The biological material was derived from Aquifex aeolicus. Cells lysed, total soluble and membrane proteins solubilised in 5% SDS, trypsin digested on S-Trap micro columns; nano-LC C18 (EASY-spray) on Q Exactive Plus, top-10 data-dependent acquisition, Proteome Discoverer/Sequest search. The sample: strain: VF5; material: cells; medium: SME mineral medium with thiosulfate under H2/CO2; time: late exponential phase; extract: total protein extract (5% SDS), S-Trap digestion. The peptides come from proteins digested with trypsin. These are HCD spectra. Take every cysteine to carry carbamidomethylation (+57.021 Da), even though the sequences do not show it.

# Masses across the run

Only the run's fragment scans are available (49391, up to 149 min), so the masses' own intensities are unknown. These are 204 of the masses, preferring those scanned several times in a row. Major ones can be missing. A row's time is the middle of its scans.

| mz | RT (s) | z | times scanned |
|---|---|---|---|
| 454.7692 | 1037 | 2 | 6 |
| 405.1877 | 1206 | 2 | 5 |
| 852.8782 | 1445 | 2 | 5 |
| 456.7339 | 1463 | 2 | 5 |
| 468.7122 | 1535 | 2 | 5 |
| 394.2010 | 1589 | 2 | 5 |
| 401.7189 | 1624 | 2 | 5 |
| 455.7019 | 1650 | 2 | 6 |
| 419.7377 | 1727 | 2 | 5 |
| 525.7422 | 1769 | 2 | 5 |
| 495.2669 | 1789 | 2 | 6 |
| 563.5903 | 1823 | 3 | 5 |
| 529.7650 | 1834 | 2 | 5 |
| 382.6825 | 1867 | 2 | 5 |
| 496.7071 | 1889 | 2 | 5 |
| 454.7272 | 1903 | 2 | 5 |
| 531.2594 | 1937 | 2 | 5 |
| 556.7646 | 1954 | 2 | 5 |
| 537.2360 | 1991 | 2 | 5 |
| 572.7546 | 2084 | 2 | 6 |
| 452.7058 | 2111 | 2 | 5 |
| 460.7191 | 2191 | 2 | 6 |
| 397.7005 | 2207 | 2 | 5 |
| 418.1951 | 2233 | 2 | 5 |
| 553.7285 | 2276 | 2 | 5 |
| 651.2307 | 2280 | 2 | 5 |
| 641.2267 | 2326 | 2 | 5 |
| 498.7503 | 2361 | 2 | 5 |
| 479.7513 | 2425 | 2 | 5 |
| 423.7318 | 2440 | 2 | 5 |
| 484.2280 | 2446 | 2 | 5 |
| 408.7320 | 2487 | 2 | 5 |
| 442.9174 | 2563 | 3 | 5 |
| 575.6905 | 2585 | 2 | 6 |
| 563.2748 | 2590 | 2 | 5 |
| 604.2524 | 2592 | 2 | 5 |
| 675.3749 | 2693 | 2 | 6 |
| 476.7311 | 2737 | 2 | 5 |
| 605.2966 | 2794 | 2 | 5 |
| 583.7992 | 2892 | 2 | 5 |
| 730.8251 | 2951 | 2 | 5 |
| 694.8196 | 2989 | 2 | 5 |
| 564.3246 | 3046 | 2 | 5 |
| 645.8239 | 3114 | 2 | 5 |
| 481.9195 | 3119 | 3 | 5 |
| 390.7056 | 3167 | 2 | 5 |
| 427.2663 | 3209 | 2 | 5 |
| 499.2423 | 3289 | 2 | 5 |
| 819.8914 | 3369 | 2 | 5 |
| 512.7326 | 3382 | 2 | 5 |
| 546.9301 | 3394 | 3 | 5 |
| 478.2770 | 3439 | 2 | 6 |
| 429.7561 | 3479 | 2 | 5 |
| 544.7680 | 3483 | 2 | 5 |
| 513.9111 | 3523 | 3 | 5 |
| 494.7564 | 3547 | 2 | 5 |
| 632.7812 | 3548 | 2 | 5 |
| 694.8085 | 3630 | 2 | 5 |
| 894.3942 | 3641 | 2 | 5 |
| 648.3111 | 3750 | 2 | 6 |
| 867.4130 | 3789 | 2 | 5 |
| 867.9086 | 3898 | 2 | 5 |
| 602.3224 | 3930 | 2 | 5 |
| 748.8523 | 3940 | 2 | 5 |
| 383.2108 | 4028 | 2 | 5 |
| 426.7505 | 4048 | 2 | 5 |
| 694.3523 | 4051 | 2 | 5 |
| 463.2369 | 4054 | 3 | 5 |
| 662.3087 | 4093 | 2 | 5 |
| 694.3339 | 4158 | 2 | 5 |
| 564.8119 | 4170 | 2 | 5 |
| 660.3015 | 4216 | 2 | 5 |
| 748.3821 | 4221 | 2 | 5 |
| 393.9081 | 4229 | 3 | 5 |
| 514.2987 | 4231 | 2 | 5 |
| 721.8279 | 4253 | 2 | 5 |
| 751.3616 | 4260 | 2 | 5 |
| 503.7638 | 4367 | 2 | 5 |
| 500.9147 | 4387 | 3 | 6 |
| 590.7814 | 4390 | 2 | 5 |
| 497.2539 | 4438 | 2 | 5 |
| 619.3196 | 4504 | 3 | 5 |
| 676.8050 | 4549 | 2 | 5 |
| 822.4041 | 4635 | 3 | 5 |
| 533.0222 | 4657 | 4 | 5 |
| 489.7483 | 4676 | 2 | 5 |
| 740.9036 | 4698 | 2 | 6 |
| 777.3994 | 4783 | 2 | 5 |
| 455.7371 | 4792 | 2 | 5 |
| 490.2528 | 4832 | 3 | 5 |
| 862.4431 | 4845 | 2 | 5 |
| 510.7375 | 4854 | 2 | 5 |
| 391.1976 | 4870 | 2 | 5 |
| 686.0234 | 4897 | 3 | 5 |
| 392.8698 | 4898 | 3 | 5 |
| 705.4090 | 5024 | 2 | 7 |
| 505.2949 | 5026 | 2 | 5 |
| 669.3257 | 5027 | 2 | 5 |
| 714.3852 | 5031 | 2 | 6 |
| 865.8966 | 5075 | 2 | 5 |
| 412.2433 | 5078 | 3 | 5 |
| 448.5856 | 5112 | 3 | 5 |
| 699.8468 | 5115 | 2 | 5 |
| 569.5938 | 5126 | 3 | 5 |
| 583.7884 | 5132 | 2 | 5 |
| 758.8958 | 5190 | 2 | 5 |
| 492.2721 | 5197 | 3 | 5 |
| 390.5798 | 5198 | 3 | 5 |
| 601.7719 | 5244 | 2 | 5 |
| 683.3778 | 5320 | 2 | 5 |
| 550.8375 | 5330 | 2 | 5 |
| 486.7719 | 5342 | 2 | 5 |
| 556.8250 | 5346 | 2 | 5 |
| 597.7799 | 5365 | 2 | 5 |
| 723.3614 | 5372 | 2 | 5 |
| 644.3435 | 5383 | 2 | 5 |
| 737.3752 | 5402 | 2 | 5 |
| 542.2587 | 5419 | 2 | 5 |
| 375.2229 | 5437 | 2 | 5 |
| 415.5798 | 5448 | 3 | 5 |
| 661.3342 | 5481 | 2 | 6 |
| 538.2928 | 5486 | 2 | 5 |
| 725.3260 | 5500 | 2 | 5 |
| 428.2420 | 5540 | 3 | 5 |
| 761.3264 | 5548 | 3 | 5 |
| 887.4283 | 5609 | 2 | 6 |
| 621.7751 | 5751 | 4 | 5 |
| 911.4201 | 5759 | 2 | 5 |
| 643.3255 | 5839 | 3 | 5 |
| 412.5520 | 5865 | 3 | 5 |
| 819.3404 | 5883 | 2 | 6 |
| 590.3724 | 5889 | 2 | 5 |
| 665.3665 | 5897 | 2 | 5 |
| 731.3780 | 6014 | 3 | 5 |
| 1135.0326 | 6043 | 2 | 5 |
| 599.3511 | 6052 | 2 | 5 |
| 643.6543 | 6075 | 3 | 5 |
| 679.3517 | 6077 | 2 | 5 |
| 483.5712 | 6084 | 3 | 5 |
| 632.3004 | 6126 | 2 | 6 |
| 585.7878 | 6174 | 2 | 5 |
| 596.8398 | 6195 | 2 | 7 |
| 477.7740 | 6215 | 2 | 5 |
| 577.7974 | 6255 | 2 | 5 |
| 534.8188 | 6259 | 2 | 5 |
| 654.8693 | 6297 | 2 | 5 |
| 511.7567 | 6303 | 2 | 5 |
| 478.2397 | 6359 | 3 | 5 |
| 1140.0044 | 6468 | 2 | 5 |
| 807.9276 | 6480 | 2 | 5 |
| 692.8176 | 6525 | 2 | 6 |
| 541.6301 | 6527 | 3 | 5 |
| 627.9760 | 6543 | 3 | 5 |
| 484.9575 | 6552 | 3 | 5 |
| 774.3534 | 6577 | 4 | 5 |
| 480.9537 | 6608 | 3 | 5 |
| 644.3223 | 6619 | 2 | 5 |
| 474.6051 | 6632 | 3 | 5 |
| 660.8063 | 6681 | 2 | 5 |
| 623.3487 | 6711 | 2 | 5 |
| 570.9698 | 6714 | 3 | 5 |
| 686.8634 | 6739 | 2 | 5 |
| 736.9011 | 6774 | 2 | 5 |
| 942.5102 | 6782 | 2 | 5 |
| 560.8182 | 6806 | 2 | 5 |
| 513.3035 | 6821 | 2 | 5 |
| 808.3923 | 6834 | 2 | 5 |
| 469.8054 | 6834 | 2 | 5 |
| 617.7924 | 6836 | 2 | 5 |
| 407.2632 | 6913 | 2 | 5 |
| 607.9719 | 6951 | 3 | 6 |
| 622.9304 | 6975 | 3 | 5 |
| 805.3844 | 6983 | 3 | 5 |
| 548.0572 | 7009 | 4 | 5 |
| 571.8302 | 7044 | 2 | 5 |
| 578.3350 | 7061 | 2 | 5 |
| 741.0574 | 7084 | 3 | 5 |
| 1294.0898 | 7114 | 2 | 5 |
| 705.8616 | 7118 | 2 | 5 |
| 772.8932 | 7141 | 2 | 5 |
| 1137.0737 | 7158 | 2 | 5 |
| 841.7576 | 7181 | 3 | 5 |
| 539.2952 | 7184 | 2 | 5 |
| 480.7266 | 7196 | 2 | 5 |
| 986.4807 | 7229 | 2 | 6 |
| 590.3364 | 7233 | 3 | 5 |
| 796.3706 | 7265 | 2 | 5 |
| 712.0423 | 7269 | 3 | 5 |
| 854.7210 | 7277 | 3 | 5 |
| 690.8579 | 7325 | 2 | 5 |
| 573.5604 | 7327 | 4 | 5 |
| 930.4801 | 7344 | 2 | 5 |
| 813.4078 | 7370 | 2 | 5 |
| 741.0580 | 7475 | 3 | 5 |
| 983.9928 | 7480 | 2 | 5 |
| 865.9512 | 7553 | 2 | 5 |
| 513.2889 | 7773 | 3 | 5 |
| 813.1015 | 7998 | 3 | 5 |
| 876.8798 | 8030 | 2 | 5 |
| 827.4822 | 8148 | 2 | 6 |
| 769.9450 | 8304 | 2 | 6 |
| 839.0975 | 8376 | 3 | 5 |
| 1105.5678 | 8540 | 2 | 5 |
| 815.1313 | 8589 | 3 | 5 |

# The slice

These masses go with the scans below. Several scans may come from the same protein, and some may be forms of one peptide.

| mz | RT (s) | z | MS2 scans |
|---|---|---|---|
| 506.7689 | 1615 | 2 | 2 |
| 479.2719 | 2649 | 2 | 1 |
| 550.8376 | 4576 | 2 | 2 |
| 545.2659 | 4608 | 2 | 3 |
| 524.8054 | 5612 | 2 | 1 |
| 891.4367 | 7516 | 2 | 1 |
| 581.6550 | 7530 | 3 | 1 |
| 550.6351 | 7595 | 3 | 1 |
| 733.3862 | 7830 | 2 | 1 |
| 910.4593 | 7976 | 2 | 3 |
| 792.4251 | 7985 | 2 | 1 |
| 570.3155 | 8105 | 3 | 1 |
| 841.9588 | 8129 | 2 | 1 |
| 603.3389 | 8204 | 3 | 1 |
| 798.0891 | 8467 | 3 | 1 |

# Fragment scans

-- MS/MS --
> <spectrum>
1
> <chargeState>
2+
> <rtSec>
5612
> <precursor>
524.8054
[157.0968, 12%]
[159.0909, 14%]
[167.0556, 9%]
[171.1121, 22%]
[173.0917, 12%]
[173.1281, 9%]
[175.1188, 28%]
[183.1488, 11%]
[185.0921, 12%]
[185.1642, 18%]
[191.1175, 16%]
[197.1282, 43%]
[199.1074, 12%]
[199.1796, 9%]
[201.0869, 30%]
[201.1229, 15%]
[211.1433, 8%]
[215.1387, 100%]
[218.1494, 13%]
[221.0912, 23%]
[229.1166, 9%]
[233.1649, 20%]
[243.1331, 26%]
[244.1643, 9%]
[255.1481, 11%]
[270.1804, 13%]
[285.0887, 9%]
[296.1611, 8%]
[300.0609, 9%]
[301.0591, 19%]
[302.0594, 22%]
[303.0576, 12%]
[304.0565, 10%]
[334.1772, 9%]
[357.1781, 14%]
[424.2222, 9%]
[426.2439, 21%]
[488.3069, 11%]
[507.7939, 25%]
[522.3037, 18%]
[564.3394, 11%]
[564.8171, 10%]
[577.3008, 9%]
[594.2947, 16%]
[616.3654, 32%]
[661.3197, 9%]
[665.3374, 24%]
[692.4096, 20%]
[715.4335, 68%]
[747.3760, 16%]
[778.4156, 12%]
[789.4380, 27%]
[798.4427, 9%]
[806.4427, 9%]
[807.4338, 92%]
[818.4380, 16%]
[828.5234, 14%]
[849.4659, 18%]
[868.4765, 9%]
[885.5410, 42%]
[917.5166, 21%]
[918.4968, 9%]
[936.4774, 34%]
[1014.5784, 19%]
Best hit: not identified

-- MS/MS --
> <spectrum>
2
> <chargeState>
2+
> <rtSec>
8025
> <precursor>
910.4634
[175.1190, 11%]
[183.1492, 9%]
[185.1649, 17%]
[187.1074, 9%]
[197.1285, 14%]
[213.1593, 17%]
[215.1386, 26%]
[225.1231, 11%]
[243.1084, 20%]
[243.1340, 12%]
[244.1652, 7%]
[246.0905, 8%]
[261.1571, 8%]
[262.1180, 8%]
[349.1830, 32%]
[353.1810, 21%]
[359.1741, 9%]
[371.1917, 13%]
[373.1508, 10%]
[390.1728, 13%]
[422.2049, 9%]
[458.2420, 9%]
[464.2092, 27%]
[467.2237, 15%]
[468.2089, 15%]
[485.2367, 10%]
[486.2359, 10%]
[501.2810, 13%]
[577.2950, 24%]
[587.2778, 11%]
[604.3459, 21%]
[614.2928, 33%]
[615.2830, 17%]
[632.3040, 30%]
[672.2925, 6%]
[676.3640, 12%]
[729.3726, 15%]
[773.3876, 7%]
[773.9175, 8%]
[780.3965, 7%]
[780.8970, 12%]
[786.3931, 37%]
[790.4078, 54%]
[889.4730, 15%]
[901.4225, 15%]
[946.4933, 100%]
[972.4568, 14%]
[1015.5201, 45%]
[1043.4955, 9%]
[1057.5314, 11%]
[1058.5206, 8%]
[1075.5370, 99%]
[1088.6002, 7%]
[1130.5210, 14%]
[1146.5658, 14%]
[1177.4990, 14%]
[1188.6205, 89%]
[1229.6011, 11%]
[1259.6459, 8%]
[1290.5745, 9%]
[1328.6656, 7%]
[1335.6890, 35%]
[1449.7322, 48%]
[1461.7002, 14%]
Best hit: EIQNFLEGVNVIDSSR
Assignment confidence: 0.99
Protein: Glutamate racemase (murI, O66662)
Peaks accounted for: 175.1190 -> y1+ | 185.1649 -> internal VI-CO | 213.1593 -> internal VI | 215.1386 -> a2+ | 225.1231 -> b2-H2O+ | 243.1084 -> internal QN | 243.1340 -> b2+ | 261.1571 -> internal FL | 262.1180 -> internal NF | 349.1830 -> y3+ | 353.1810 -> b3-H2O+ | 371.1917 -> b3+ | 464.2092 -> y4+ | 467.2237 -> b4-H2O+ | 468.2089 -> b4-NH3+ | 485.2367 -> b4+ | 577.2950 -> y5+ | 614.2928 -> b5-H2O+ | 615.2830 -> b5-NH3+ | 632.3040 -> b5+ | 676.3640 -> y6+ | 780.3965 -> y14-H2O++ | 780.8970 -> y14-H2O++ isotope | 790.4078 -> y7+ | 889.4730 -> y8+ | 946.4933 -> y9+ | 1057.5314 -> y10-H2O+ | 1058.5206 -> y10-NH3+ | 1075.5370 -> y10+ | 1188.6205 -> y11+ | 1335.6890 -> y12+ | 1449.7322 -> y13+

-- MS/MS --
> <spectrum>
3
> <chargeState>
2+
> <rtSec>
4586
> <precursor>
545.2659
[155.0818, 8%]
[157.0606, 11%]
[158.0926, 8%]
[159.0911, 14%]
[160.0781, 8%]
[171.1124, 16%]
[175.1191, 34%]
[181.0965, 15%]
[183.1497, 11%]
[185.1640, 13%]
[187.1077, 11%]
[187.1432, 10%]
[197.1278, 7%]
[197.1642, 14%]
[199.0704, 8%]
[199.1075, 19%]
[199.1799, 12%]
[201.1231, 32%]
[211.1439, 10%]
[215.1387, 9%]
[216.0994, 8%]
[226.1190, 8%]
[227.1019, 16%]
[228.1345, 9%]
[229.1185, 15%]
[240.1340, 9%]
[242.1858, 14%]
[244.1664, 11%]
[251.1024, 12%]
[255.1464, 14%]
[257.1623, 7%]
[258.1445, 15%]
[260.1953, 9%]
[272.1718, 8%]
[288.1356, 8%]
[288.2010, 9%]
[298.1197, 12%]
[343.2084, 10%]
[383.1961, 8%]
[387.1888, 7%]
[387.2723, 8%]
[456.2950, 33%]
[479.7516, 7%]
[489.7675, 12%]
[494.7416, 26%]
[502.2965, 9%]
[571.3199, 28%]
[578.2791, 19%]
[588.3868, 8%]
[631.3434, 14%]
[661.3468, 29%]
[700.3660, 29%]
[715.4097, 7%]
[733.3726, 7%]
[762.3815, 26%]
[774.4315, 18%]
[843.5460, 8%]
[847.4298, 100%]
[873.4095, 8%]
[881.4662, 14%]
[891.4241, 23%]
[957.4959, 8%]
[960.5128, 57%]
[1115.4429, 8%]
Best hit: TPEMEDVIR
Assignment confidence: 0.99
Protein: N-acetyl-gamma-glutamyl-phosphate reductase (argC, O67724)
Peaks accounted for: 158.0926 -> y1-NH3+ | 171.1124 -> a2+ | 175.1191 -> y1+ | 181.0965 -> b2-H2O+ | 199.1075 -> b2+ | 288.2010 -> y2+ | 387.2723 -> y3+ | 494.7416 -> y8++ | 502.2965 -> y4+ | 631.3434 -> y5+ | 762.3815 -> y6+ | 873.4095 -> y7-H2O+ | 891.4241 -> y7+

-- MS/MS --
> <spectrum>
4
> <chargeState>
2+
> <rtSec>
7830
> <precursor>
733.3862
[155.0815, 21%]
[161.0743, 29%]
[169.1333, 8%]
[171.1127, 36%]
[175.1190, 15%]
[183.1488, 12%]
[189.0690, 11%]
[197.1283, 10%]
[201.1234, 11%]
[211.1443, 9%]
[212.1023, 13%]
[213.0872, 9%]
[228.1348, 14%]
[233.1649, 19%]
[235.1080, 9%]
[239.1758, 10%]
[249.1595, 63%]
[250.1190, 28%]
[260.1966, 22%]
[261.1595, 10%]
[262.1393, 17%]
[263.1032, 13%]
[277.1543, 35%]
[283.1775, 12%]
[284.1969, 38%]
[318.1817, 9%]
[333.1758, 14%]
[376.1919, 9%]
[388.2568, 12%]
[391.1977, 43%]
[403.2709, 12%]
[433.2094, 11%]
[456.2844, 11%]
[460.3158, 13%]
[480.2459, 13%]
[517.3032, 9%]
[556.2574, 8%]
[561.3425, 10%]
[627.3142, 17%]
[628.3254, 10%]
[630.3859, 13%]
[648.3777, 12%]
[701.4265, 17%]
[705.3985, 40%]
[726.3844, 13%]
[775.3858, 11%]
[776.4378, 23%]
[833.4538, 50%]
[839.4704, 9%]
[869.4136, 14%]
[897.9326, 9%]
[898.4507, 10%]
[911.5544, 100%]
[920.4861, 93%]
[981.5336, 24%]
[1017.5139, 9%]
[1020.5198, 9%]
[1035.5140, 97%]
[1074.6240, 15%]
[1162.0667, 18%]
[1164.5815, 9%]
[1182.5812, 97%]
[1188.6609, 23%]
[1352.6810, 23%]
Best hit: IGIFDSGAGGMTVLK
Assignment confidence: 0.99
Protein: Glutamate racemase (murI, O66662)
Peaks accounted for: 171.1127 -> b2+ | 260.1966 -> y2+ | 284.1969 -> b3+ | 318.1817 -> internal GIF | 433.2094 -> internal GIFD | 460.3158 -> y4+ | 648.3777 -> y6+ | 705.3985 -> y7+ | 776.4378 -> y8+ | 833.4538 -> y9+ | 920.4861 -> y10+ | 1035.5140 -> y11+ | 1164.5815 -> y12-H2O+ | 1182.5812 -> y12+ | 1352.6810 -> y14+
Probably mixed in: YLNYPIALEGALK (2+), giving 277.1543 -> b2+ | 388.2568 -> y4+ | 391.1977 -> b3+ | 630.3859 -> y6+ | 911.5544 -> y9+ | 1074.6240 -> y10+ | 1188.6609 -> y11+

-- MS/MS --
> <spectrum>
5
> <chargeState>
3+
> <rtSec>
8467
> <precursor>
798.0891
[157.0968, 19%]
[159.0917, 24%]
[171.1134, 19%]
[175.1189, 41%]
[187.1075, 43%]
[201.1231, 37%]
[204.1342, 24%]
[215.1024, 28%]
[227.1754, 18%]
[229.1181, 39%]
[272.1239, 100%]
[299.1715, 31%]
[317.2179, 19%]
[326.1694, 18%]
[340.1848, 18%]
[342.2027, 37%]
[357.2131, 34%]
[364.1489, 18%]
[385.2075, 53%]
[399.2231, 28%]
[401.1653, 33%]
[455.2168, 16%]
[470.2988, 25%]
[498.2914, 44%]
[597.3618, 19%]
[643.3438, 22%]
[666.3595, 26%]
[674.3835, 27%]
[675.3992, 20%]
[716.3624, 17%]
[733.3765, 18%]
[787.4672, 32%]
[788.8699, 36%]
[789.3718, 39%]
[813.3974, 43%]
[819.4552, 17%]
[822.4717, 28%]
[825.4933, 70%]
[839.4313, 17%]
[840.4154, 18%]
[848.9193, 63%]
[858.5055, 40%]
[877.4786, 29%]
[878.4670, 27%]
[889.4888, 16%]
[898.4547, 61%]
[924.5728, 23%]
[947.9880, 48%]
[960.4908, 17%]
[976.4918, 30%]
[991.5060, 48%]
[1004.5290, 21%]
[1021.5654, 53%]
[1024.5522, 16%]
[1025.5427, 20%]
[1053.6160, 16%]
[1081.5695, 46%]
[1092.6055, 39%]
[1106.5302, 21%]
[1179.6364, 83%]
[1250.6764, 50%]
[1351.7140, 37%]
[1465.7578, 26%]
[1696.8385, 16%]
Best hit: GVDLLVVACNTASAYALEELKR
Assignment confidence: 0.99
Protein: Glutamate racemase (murI, O66662)
Peaks accounted for: 157.0968 -> b2+ | 175.1189 -> y1+ | 187.1075 -> internal VD-CO | 201.1231 -> internal DL-CO | 215.1024 -> internal VD | 227.1754 -> internal LL | 229.1181 -> internal DL | 272.1239 -> b3+ | 342.2027 -> internal DLL | 357.2131 -> a4+ | 385.2075 -> b4+ | 470.2988 -> a5+ | 498.2914 -> b5+ | 597.3618 -> b6+ | 674.3835 -> y5+ | 787.4672 -> y6+ | 813.3974 -> y14++ | 848.9193 -> y15++ | 858.5055 -> y7+ | 898.4547 -> y16++ | 947.9880 -> y17++ | 1004.5290 -> y18++ | 1021.5654 -> y8+ | 1092.6055 -> y9+ | 1179.6364 -> y10+ | 1250.6764 -> y11+ | 1351.7140 -> y12+ | 1465.7578 -> y13+ | 1696.8385 -> y15+
Probably mixed in: VAQILDIPKDEVFVFSTGIIGK (3+), giving 171.1134 -> b2+ | 204.1342 -> y2+ | 299.1715 -> b3+ | 317.2179 -> y3+ | 675.3992 -> y7+ | 822.4717 -> y8+

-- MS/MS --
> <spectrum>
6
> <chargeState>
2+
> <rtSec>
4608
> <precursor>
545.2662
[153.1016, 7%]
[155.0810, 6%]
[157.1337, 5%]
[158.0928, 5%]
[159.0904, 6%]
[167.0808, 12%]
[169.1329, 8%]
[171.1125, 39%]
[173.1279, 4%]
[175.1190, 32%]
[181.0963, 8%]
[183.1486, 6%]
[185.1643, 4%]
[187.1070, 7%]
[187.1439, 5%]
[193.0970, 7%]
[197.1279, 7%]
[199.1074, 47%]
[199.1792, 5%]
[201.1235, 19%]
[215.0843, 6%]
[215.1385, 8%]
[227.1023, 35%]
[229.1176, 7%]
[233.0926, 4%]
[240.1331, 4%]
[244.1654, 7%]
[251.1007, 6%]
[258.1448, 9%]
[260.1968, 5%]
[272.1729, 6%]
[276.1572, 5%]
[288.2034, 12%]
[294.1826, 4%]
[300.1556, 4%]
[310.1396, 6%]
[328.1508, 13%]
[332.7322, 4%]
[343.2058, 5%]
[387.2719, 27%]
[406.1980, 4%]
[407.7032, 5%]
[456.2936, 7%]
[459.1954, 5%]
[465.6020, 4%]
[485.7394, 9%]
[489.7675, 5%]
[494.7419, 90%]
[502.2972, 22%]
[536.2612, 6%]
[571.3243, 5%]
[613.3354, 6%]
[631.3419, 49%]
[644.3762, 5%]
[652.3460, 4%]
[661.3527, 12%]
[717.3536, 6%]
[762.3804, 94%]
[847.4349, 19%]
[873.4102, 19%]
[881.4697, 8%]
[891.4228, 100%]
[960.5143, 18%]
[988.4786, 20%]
Same precursor as scan 3 and at about the same time. Shared peaks include scan 3's y1+, y2+, y3+, y4+, y5+, y6+, y7+ and y8++.
Best hit: TPEMEDVIR
Assignment confidence: 0.99
Protein: N-acetyl-gamma-glutamyl-phosphate reductase (argC, O67724)
Peaks accounted for: 158.0928 -> y1-NH3+ | 171.1125 -> a2+ | 175.1190 -> y1+ | 181.0963 -> b2-H2O+ | 199.1074 -> b2+ | 227.1023 -> internal PE | 288.2034 -> y2+ | 300.1556 -> a3+ | 310.1396 -> b3-H2O+ | 328.1508 -> b3+ | 387.2719 -> y3+ | 459.1954 -> b4+ | 485.7394 -> y8-H2O++ | 494.7419 -> y8++ | 502.2972 -> y4+ | 536.2612 -> precursor-H2O++ | 613.3354 -> y5-H2O+ | 631.3419 -> y5+ | 762.3804 -> y6+ | 873.4102 -> y7-H2O+ | 891.4228 -> y7+ | 988.4786 -> y8+

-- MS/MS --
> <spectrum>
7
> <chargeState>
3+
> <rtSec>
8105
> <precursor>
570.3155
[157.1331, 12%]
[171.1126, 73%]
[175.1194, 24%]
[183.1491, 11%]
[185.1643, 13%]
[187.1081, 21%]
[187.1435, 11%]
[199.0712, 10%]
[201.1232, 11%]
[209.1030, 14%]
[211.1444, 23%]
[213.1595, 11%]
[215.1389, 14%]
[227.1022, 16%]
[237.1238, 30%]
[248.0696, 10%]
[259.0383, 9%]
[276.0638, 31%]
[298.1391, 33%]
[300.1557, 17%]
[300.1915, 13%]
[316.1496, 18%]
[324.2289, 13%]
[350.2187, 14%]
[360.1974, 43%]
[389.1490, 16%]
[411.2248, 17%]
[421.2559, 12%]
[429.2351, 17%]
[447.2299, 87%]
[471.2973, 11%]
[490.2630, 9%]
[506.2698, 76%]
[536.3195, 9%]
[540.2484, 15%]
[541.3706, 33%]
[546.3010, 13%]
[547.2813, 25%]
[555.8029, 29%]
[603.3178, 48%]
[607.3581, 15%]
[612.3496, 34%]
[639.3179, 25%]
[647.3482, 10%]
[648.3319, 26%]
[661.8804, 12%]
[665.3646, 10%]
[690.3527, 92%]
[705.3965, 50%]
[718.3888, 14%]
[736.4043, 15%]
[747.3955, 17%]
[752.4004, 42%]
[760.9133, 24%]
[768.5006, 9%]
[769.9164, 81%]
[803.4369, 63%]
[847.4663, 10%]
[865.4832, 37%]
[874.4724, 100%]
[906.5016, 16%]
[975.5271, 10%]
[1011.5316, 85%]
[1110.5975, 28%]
Best hit: GIESVIVHALSGVSGAGR
Assignment confidence: 0.99
Protein: N-acetyl-gamma-glutamyl-phosphate reductase (argC, O67724)
Peaks accounted for: 171.1126 -> b2+ | 175.1194 -> y1+ | 185.1643 -> internal VI-CO | 187.1081 -> internal SV | 201.1232 -> internal LS | 209.1030 -> internal HA | 213.1595 -> internal VI | 298.1391 -> internal ESV-H2O | 300.1557 -> b3+ | 300.1915 -> internal SVI | 316.1496 -> internal ESV | 350.2187 -> internal IVH | 360.1974 -> y4+ | 421.2559 -> internal IVHA | 429.2351 -> internal IESV | 447.2299 -> y5+ | 506.2698 -> y11++ | 546.3010 -> y6+ | 555.8029 -> y12++ | 603.3178 -> y7+ | 612.3496 -> y13++ | 661.8804 -> y14++ | 690.3527 -> y8+ | 705.3965 -> y15++ | 760.9133 -> y16-H2O++ | 769.9164 -> y16++ | 803.4369 -> y9+ | 874.4724 -> y10+ | 906.5016 -> b9+ | 1011.5316 -> y11+ | 1110.5975 -> y12+

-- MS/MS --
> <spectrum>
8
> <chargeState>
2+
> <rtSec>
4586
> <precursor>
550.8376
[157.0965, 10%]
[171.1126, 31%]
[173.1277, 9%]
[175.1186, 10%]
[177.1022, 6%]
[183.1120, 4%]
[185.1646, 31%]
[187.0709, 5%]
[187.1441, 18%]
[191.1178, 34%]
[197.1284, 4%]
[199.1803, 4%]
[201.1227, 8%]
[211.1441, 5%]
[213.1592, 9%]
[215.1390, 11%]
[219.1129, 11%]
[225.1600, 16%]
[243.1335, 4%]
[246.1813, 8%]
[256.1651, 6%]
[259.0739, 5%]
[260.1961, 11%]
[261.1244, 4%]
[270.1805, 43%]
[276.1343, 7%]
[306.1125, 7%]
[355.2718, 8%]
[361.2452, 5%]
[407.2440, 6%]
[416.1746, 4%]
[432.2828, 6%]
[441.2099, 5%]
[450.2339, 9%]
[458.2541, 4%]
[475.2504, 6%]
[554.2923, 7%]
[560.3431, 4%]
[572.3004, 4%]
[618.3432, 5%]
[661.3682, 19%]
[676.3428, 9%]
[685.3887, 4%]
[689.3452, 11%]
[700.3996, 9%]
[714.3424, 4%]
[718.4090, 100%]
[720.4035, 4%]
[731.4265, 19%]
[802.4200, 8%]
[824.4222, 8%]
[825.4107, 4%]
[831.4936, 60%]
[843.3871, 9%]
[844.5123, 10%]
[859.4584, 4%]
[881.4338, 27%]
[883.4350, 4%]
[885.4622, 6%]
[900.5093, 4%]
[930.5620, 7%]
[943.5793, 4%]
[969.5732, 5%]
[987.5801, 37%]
Best hit: IGVIGTQATIK
Assignment confidence: 0.99
Protein: Glutamate racemase (murI, O66662)
Peaks accounted for: 157.0965 -> internal GV | 171.1126 -> b2+ | 185.1646 -> internal VI-CO | 187.1441 -> internal TI-CO | 197.1284 -> internal TI-H2O | 213.1592 -> internal VI | 215.1390 -> internal TI | 260.1961 -> y2+ | 270.1805 -> b3+ | 361.2452 -> y3+ | 407.2440 -> y8-H2O++ | 432.2828 -> y4+ | 560.3431 -> y5+ | 700.3996 -> y7-H2O+ | 718.4090 -> y7+ | 831.4936 -> y8+ | 930.5620 -> y9+ | 969.5732 -> y10-H2O+ | 987.5801 -> y10+

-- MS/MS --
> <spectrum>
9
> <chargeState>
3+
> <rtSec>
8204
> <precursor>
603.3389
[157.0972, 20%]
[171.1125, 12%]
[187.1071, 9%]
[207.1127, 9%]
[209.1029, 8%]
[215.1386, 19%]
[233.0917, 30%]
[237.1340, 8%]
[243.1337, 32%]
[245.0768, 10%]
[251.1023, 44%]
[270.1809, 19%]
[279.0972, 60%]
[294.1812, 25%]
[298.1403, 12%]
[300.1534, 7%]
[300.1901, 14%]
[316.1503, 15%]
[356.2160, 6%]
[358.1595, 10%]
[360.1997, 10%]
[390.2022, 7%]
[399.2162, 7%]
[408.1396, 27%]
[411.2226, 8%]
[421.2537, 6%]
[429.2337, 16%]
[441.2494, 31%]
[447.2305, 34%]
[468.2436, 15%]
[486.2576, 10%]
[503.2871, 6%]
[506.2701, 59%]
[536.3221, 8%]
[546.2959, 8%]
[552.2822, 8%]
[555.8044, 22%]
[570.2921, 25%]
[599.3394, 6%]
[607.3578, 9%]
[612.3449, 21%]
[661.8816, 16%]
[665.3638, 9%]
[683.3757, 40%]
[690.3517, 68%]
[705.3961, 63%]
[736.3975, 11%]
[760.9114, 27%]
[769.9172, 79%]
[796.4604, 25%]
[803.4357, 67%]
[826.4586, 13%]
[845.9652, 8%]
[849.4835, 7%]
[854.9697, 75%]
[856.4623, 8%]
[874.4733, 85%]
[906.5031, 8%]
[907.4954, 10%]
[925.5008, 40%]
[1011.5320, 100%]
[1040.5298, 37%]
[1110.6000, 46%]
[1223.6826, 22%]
Against scan 7, the neutral mass is about 99.07 Da heavier. Shared peaks include scan 7's y11+, y11++, y12+, y12++, y13++, y14++, y15++ and y16++. Shifted by that mass: that scan's b2+ to 270.1809 (b3+ here).
Best hit: VGIESVIVHALSGVSGAGR
Assignment confidence: 0.99
Protein: N-acetyl-gamma-glutamyl-phosphate reductase (argC, O67724)
Peaks accounted for: 157.0972 -> b2+ | 171.1125 -> internal GI | 187.1071 -> internal SV | 209.1029 -> internal HA | 215.1386 -> internal IE-CO | 237.1340 -> internal VH | 243.1337 -> internal IE | 270.1809 -> b3+ | 298.1403 -> internal ESV-H2O | 300.1534 -> internal GIE | 300.1901 -> internal SVI | 316.1503 -> internal ESV | 360.1997 -> y4+ | 421.2537 -> internal IVHA | 429.2337 -> internal IESV | 447.2305 -> y5+ | 468.2436 -> b5-H2O+ | 486.2576 -> b5+ | 503.2871 -> b10++ | 506.2701 -> y11++ | 546.2959 -> y6+ | 555.8044 -> y12++ | 612.3449 -> y13++ | 661.8816 -> y14++ | 690.3517 -> y8+ | 705.3961 -> y15++ | 760.9114 -> y16-H2O++ | 769.9172 -> y16++ | 803.4357 -> y9+ | 826.4586 -> y17++ | 845.9652 -> y18-H2O++ | 854.9697 -> y18++ | 856.4623 -> y10-H2O+ | 874.4733 -> y10+ | 1011.5320 -> y11+ | 1110.6000 -> y12+ | 1223.6826 -> y13+
Probably mixed in: YDELLEFFK (2+), giving 279.0972 -> b2+ | 294.1812 -> y2+ | 408.1396 -> b3+ | 441.2494 -> y3+ | 570.2921 -> y4+ | 683.3757 -> y5+ | 796.4604 -> y6+ | 925.5008 -> y7+ | 1040.5298 -> y8+

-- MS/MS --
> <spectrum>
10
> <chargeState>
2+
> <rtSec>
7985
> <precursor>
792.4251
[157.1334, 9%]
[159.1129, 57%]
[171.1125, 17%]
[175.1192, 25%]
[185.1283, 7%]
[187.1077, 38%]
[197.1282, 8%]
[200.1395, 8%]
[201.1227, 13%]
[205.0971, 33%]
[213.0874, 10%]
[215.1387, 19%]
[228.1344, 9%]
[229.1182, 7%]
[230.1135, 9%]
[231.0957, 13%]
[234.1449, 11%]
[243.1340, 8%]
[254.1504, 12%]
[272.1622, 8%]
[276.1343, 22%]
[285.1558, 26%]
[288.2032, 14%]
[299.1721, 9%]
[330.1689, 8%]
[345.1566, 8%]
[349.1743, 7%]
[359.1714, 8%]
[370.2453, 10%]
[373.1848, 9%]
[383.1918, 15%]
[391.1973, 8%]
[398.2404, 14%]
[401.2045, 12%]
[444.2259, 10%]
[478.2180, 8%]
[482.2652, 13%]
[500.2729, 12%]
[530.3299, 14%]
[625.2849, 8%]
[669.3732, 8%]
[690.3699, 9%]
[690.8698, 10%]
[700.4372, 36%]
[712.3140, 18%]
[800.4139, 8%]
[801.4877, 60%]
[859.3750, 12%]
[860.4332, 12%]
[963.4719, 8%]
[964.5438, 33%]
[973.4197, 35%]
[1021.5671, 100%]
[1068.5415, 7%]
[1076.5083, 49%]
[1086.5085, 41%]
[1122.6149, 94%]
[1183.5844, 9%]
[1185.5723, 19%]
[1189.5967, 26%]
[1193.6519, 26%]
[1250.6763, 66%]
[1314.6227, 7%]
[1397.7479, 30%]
Best hit: SVFGATGYTGIELLR
Assignment confidence: 0.99
Protein: N-acetyl-gamma-glutamyl-phosphate reductase (argC, O67724)
Peaks accounted for: 159.1129 -> a2+ | 171.1125 -> internal GI | 175.1192 -> y1+ | 187.1077 -> b2+ | 205.0971 -> internal FG | 215.1387 -> internal IE-CO | 230.1135 -> internal GAT | 243.1340 -> internal IE | 254.1504 -> internal TGI-H2O | 272.1622 -> internal TGI | 276.1343 -> internal FGA | 288.2032 -> y2+ | 373.1848 -> b4-H2O+ | 391.1973 -> b4+ | 401.2045 -> internal TGIE | 444.2259 -> b5-H2O+ | 530.3299 -> y4+ | 690.3699 -> y13-H2O++ | 690.8698 -> y13-H2O++ isotope | 700.4372 -> y6+ | 801.4877 -> y7+ | 964.5438 -> y8+ | 1021.5671 -> y9+ | 1122.6149 -> y10+ | 1193.6519 -> y11+ | 1250.6763 -> y12+ | 1397.7479 -> y13+

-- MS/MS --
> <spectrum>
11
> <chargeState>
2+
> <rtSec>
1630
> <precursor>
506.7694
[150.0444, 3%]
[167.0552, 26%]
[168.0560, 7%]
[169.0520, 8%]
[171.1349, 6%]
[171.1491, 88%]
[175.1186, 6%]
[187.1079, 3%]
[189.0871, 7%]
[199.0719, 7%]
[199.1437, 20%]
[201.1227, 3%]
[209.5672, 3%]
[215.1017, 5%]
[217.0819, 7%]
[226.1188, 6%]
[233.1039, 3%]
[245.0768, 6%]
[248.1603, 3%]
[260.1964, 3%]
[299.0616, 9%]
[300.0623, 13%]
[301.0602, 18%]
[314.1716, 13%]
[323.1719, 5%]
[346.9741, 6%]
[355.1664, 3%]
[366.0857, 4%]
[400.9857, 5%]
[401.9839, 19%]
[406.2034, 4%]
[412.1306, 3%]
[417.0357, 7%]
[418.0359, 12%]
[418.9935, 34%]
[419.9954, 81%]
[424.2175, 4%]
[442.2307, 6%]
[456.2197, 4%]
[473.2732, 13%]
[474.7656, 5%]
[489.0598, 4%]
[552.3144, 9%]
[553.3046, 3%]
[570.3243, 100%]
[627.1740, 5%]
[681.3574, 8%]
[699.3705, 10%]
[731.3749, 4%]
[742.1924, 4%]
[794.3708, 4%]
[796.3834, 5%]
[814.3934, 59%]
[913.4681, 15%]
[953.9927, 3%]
Best hit: VVDEPPQTK
Assignment confidence: 0.99
Protein: N-acetyl-gamma-glutamyl-phosphate reductase (argC, O67724)
Peaks accounted for: 171.1491 -> a2+ | 187.1079 -> internal VD-CO | 199.1437 -> b2+ | 215.1017 -> internal VD | 217.0819 -> internal DE-CO | 226.1188 -> internal PQ | 245.0768 -> internal DE | 248.1603 -> y2+ | 314.1716 -> b3+ | 323.1719 -> internal PPQ | 424.2175 -> internal PPQT | 473.2732 -> y4+ | 552.3144 -> y5-H2O+ | 553.3046 -> y5-NH3+ | 570.3243 -> y5+ | 681.3574 -> y6-H2O+ | 699.3705 -> y6+ | 796.3834 -> y7-H2O+ | 814.3934 -> y7+ | 913.4681 -> y8+

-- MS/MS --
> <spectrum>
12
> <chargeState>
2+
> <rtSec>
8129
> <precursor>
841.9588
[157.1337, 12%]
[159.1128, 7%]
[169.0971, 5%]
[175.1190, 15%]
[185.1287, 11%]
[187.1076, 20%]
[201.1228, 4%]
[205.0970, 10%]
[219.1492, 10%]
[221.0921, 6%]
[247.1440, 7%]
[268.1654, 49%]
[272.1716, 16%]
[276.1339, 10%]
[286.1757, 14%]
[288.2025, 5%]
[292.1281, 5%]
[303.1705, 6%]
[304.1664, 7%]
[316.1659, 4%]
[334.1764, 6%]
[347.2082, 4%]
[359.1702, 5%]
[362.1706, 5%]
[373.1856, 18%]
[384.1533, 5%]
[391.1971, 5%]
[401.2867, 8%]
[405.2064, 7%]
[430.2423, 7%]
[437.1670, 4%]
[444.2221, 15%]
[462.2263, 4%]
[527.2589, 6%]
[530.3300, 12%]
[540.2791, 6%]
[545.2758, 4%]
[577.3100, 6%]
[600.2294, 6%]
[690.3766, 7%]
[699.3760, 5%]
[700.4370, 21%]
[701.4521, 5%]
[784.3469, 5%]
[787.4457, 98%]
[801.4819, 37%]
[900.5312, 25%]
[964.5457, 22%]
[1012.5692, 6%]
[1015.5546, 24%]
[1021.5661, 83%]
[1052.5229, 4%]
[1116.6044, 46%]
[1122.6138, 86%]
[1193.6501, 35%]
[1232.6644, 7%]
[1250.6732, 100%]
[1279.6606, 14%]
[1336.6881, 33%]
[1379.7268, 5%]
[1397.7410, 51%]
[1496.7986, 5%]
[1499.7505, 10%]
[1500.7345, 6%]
Against scan 10, the neutral mass is about 99.07 Da heavier. Shared peaks include scan 10's y6+, y7+, y8+, y9+, y10+, y11+, y12+ and y13+. Moved by the same mass: scan 10's b2+ to 286.1757 (b3+ here).
Best hit: VSVFGATGYTGIELLR
Assignment confidence: 0.99
Protein: N-acetyl-gamma-glutamyl-phosphate reductase (argC, O67724)
Peaks accounted for: 159.1128 -> a2+ | 169.0971 -> b2-H2O+ | 175.1190 -> y1+ | 187.1076 -> b2+ | 205.0970 -> internal FG | 219.1492 -> internal VF-CO | 221.0921 -> internal GY | 247.1440 -> internal VF | 268.1654 -> b3-H2O+ | 276.1339 -> internal FGA | 286.1757 -> b3+ | 288.2025 -> y2+ | 304.1664 -> internal VFG | 316.1659 -> internal SVF-H2O | 334.1764 -> internal SVF | 391.1971 -> internal SVFG | 401.2867 -> y3+ | 530.3300 -> y4+ | 699.3760 -> y13++ | 700.4370 -> y6+ | 801.4819 -> y7+ | 964.5457 -> y8+ | 1021.5661 -> y9+ | 1122.6138 -> y10+ | 1193.6501 -> y11+ | 1232.6644 -> y12-H2O+ | 1250.6732 -> y12+ | 1379.7268 -> y13-H2O+ | 1397.7410 -> y13+ | 1496.7986 -> y14+
Probably mixed in: ALYGYTDIPIFGTPR (2+), giving 185.1287 -> b2+ | 272.1716 -> y2+ | 430.2423 -> y4+ | 577.3100 -> y5+ | 784.3469 -> b7+ | 787.4457 -> y7+ | 900.5312 -> y8+ | 1015.5546 -> y9+ | 1116.6044 -> y10+ | 1279.6606 -> y11+ | 1336.6881 -> y12+ | 1499.7505 -> y13+

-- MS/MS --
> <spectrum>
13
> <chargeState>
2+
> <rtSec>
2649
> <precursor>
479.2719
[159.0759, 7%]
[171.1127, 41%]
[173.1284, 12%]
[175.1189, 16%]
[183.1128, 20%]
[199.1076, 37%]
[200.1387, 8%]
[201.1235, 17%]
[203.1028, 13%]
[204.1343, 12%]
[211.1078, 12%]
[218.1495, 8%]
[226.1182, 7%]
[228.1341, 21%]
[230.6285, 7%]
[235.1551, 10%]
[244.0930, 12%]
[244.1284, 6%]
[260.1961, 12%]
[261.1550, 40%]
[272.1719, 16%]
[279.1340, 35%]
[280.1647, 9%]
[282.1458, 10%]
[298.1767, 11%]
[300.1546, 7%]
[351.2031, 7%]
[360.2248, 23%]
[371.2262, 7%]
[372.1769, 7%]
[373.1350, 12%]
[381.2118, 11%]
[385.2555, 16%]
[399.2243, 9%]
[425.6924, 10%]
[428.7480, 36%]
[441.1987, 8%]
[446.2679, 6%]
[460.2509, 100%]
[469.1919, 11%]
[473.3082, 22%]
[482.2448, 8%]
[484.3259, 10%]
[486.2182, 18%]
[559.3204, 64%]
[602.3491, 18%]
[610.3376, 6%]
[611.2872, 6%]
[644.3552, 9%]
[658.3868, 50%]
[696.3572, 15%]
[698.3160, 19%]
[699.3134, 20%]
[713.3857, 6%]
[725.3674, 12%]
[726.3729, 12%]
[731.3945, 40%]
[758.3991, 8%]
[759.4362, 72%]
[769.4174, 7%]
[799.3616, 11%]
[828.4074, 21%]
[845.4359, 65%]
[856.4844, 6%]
Best hit: TPTVVPTSR
Assignment confidence: 0.99
Protein: N-acetyl-gamma-glutamyl-phosphate reductase (argC, O67724)
Peaks accounted for: 171.1127 -> a2+ | 175.1189 -> y1+ | 199.1076 -> b2+ | 230.6285 -> y4++ | 280.1647 -> y5++ | 282.1458 -> b3-H2O+ | 298.1767 -> internal PTV | 300.1546 -> b3+ | 371.2262 -> a4+ | 381.2118 -> b4-H2O+ | 399.2243 -> b4+ | 428.7480 -> y8++ | 460.2509 -> y4+ | 559.3204 -> y5+ | 658.3868 -> y6+ | 759.4362 -> y7+ | 856.4844 -> y8+

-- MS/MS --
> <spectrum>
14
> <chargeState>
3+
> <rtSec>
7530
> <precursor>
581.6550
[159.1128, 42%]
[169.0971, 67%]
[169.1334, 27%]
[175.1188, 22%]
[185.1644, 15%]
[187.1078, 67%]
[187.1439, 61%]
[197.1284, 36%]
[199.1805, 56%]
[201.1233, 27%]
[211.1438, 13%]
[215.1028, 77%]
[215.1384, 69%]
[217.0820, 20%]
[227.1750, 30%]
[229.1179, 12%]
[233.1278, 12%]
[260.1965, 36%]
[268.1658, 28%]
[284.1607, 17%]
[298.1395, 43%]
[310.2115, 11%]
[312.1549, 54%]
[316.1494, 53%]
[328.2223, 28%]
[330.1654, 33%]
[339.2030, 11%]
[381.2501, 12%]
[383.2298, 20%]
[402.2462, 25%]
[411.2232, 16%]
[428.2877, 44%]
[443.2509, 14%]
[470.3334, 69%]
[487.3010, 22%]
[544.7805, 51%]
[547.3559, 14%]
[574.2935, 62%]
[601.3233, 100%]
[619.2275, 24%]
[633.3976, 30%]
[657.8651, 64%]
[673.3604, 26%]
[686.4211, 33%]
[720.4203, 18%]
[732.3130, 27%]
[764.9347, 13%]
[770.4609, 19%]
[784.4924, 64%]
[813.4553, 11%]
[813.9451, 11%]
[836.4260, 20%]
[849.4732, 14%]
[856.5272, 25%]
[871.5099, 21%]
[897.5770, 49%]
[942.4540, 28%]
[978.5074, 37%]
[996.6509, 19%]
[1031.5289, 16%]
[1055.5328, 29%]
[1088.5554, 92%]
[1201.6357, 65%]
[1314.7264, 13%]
Best hit: VDTLILGCTHYPLLK
Assignment confidence: 0.99
Protein: Glutamate racemase (murI, O66662)
Peaks accounted for: 187.1078 -> a2+ | 187.1439 -> y3++ | 197.1284 -> internal TL-H2O | 199.1805 -> internal LI-CO | 211.1438 -> internal PL | 215.1028 -> b2+ | 215.1384 -> internal TL | 217.0820 -> internal DT | 227.1750 -> internal LI | 260.1965 -> y2+ | 298.1395 -> b3-H2O+ | 310.2115 -> internal TLI-H2O | 312.1549 -> internal DTL-H2O | 316.1494 -> b3+ | 328.2223 -> internal TLI | 330.1654 -> internal DTL | 411.2232 -> b4-H2O+ | 443.2509 -> internal DTLI | 470.3334 -> y4+ | 544.7805 -> y9++ | 601.3233 -> y10++ | 633.3976 -> y5+ | 657.8651 -> y11++ | 764.9347 -> y13++ | 770.4609 -> y6+ | 871.5099 -> y7+ | 1031.5289 -> y8+ | 1088.5554 -> y9+ | 1201.6357 -> y10+ | 1314.7264 -> y11+

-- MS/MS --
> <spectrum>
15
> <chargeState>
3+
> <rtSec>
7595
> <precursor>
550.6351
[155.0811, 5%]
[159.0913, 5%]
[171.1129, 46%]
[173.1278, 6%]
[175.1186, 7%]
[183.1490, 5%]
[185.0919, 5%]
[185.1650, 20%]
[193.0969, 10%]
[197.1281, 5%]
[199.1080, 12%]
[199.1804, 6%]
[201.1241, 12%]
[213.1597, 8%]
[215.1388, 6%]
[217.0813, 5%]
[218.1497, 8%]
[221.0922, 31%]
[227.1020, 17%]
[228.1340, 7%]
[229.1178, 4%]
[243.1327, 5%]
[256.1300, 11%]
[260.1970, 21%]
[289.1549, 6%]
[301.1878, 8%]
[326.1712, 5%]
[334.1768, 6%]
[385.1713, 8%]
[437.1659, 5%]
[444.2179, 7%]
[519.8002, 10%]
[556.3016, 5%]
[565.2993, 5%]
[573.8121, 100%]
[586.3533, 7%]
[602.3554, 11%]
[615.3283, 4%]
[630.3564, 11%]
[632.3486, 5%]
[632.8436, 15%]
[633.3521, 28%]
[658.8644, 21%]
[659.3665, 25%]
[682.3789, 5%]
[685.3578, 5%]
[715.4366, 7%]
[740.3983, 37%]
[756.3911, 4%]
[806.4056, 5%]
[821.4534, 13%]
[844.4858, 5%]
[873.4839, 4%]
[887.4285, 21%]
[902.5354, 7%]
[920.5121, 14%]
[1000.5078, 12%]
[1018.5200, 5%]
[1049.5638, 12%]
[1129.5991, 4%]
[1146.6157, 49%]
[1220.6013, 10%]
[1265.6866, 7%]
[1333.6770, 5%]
Best hit: AVYGLPEVFREEIK
Assignment confidence: 0.99
Protein: N-acetyl-gamma-glutamyl-phosphate reductase (argC, O67724)
Peaks accounted for: 171.1129 -> b2+ | 193.0969 -> internal YG-CO | 199.1080 -> internal PE-CO | 201.1241 -> internal EV-CO | 215.1388 -> internal EI-CO | 221.0922 -> internal YG | 227.1020 -> internal PE | 229.1178 -> internal EV | 243.1327 -> internal EI | 260.1970 -> y2+ | 326.1712 -> internal PEV | 334.1768 -> b3+ | 565.2993 -> y9-NH3++ | 573.8121 -> y9++ | 630.3564 -> y10++ | 658.8644 -> y11++ | 659.3665 -> y11++ isotope | 740.3983 -> y12++ | 821.4534 -> y6+ | 1049.5638 -> y8+ | 1129.5991 -> y9-NH3+ | 1146.6157 -> y9+

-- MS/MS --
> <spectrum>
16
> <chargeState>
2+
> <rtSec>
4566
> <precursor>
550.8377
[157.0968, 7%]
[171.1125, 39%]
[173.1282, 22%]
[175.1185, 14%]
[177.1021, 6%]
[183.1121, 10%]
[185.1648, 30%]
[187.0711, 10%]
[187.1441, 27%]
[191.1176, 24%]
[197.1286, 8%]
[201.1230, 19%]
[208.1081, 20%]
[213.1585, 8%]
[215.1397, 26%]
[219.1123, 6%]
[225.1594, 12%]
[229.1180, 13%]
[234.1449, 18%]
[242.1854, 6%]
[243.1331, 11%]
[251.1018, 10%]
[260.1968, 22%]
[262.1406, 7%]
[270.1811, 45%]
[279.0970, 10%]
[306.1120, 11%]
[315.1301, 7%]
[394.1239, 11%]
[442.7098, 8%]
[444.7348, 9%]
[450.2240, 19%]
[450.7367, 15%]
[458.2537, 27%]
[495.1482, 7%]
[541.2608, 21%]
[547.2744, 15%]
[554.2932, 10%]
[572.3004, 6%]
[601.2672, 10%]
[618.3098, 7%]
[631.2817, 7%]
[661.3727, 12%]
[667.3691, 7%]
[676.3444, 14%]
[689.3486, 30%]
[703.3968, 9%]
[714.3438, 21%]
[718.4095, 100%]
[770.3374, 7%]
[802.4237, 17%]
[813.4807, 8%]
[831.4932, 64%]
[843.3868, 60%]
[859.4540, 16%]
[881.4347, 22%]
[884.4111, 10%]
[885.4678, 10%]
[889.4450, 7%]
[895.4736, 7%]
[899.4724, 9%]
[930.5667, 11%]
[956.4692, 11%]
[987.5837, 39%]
The same precursor as scan 8 and at about the same time. Shared peaks include scan 8's b2+, b3+, y2+, y7+, y8+, y9+ and y10+.
Best hit: IGVIGTQATIK
Assignment confidence: 0.99
Protein: Glutamate racemase (murI, O66662)
Peaks accounted for: 171.1125 -> b2+ | 242.1854 -> a3+ | 260.1968 -> y2+ | 270.1811 -> b3+ | 718.4095 -> y7+ | 813.4807 -> y8-H2O+ | 831.4932 -> y8+ | 930.5667 -> y9+ | 987.5837 -> y10+

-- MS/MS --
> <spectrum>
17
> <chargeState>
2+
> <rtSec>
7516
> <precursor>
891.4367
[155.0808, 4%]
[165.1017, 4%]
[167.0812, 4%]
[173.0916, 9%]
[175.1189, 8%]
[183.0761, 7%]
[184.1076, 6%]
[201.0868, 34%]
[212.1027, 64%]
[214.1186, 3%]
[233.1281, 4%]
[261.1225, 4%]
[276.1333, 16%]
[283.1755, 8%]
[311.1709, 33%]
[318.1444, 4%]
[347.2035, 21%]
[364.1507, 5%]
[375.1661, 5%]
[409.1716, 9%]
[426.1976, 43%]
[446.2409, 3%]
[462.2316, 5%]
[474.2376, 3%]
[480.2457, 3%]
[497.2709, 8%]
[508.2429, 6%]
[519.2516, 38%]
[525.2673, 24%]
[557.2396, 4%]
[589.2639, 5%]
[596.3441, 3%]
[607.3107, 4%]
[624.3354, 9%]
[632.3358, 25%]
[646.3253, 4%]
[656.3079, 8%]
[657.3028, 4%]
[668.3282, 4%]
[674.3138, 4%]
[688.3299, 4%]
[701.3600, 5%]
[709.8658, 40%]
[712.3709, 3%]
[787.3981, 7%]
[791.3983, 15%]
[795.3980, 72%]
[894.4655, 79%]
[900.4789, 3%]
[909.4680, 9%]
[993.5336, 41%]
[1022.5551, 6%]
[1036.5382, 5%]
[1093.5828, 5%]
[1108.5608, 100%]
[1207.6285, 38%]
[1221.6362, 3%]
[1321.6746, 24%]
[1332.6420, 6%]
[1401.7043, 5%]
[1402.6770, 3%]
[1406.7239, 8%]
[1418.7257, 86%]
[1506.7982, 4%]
Best hit: EAYPNVDVVYLGDTAR
Assignment confidence: 0.99
Protein: Glutamate racemase (murI, O66662)
Peaks accounted for: 173.0916 -> a2+ | 175.1189 -> y1+ | 183.0761 -> b2-H2O+ | 184.1076 -> internal PN-CO | 201.0868 -> b2+ | 212.1027 -> internal PN | 214.1186 -> internal NV | 233.1281 -> internal YP-CO | 261.1225 -> internal YP | 311.1709 -> internal PNV | 347.2035 -> y3+ | 364.1507 -> b3+ | 375.1661 -> internal YPN | 426.1976 -> internal PNVD | 462.2316 -> y4+ | 474.2376 -> internal YPNV | 497.2709 -> y9++ | 519.2516 -> y5+ | 525.2673 -> internal PNVDV | 557.2396 -> b5-H2O+ | 624.3354 -> internal PNVDVV | 632.3358 -> y6+ | 656.3079 -> b6-H2O+ | 674.3138 -> b6+ | 701.3600 -> y13-NH3++ | 709.8658 -> y13++ | 791.3983 -> y14++ | 795.3980 -> y7+ | 894.4655 -> y8+ | 993.5336 -> y9+ | 1108.5608 -> y10+ | 1207.6285 -> y11+ | 1321.6746 -> y12+ | 1401.7043 -> y13-NH3+ | 1418.7257 -> y13+

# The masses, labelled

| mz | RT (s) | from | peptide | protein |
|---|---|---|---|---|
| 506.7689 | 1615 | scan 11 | VVDEPPQTK | argC |
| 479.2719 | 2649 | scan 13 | TPTVVPTSR | argC |
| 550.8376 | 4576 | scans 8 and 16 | IGVIGTQATIK | murI |
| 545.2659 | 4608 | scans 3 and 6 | TPEMEDVIR | argC |
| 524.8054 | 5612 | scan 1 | unassigned | - |
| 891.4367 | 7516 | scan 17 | EAYPNVDVVYLGDTAR | murI |
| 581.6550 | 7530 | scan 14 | VDTLILGCTHYPLLK | murI |
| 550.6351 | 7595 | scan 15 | AVYGLPEVFREEIK | argC |
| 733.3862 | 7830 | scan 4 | IGIFDSGAGGMTVLK | murI |
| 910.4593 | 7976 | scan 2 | EIQNFLEGVNVIDSSR | murI |
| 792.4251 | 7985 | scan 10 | SVFGATGYTGIELLR | argC |
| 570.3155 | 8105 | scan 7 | GIESVIVHALSGVSGAGR | argC |
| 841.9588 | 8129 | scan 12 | VSVFGATGYTGIELLR | argC |
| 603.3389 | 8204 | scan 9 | VGIESVIVHALSGVSGAGR | argC |
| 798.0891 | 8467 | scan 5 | GVDLLVVACNTASAYALEELKR | murI |

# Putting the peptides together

- Scans 2, 4, 5, 8, 14, 16 and 17: 6 peptides of Glutamate racemase (murI, O66662). These scans cover residues 3-17, 21-36, 62-83, 109-119, 171-185 and 187-202 of its 254 residues.
- Scans 3, 6, 7, 9, 10, 11, 12, 13 and 15: 8 peptides of N-acetyl-gamma-glutamyl-phosphate reductase (argC, O67724). These scans cover residues 7-22, 128-141, 168-186, 212-220, 232-240 and 271-279 of its 340 residues.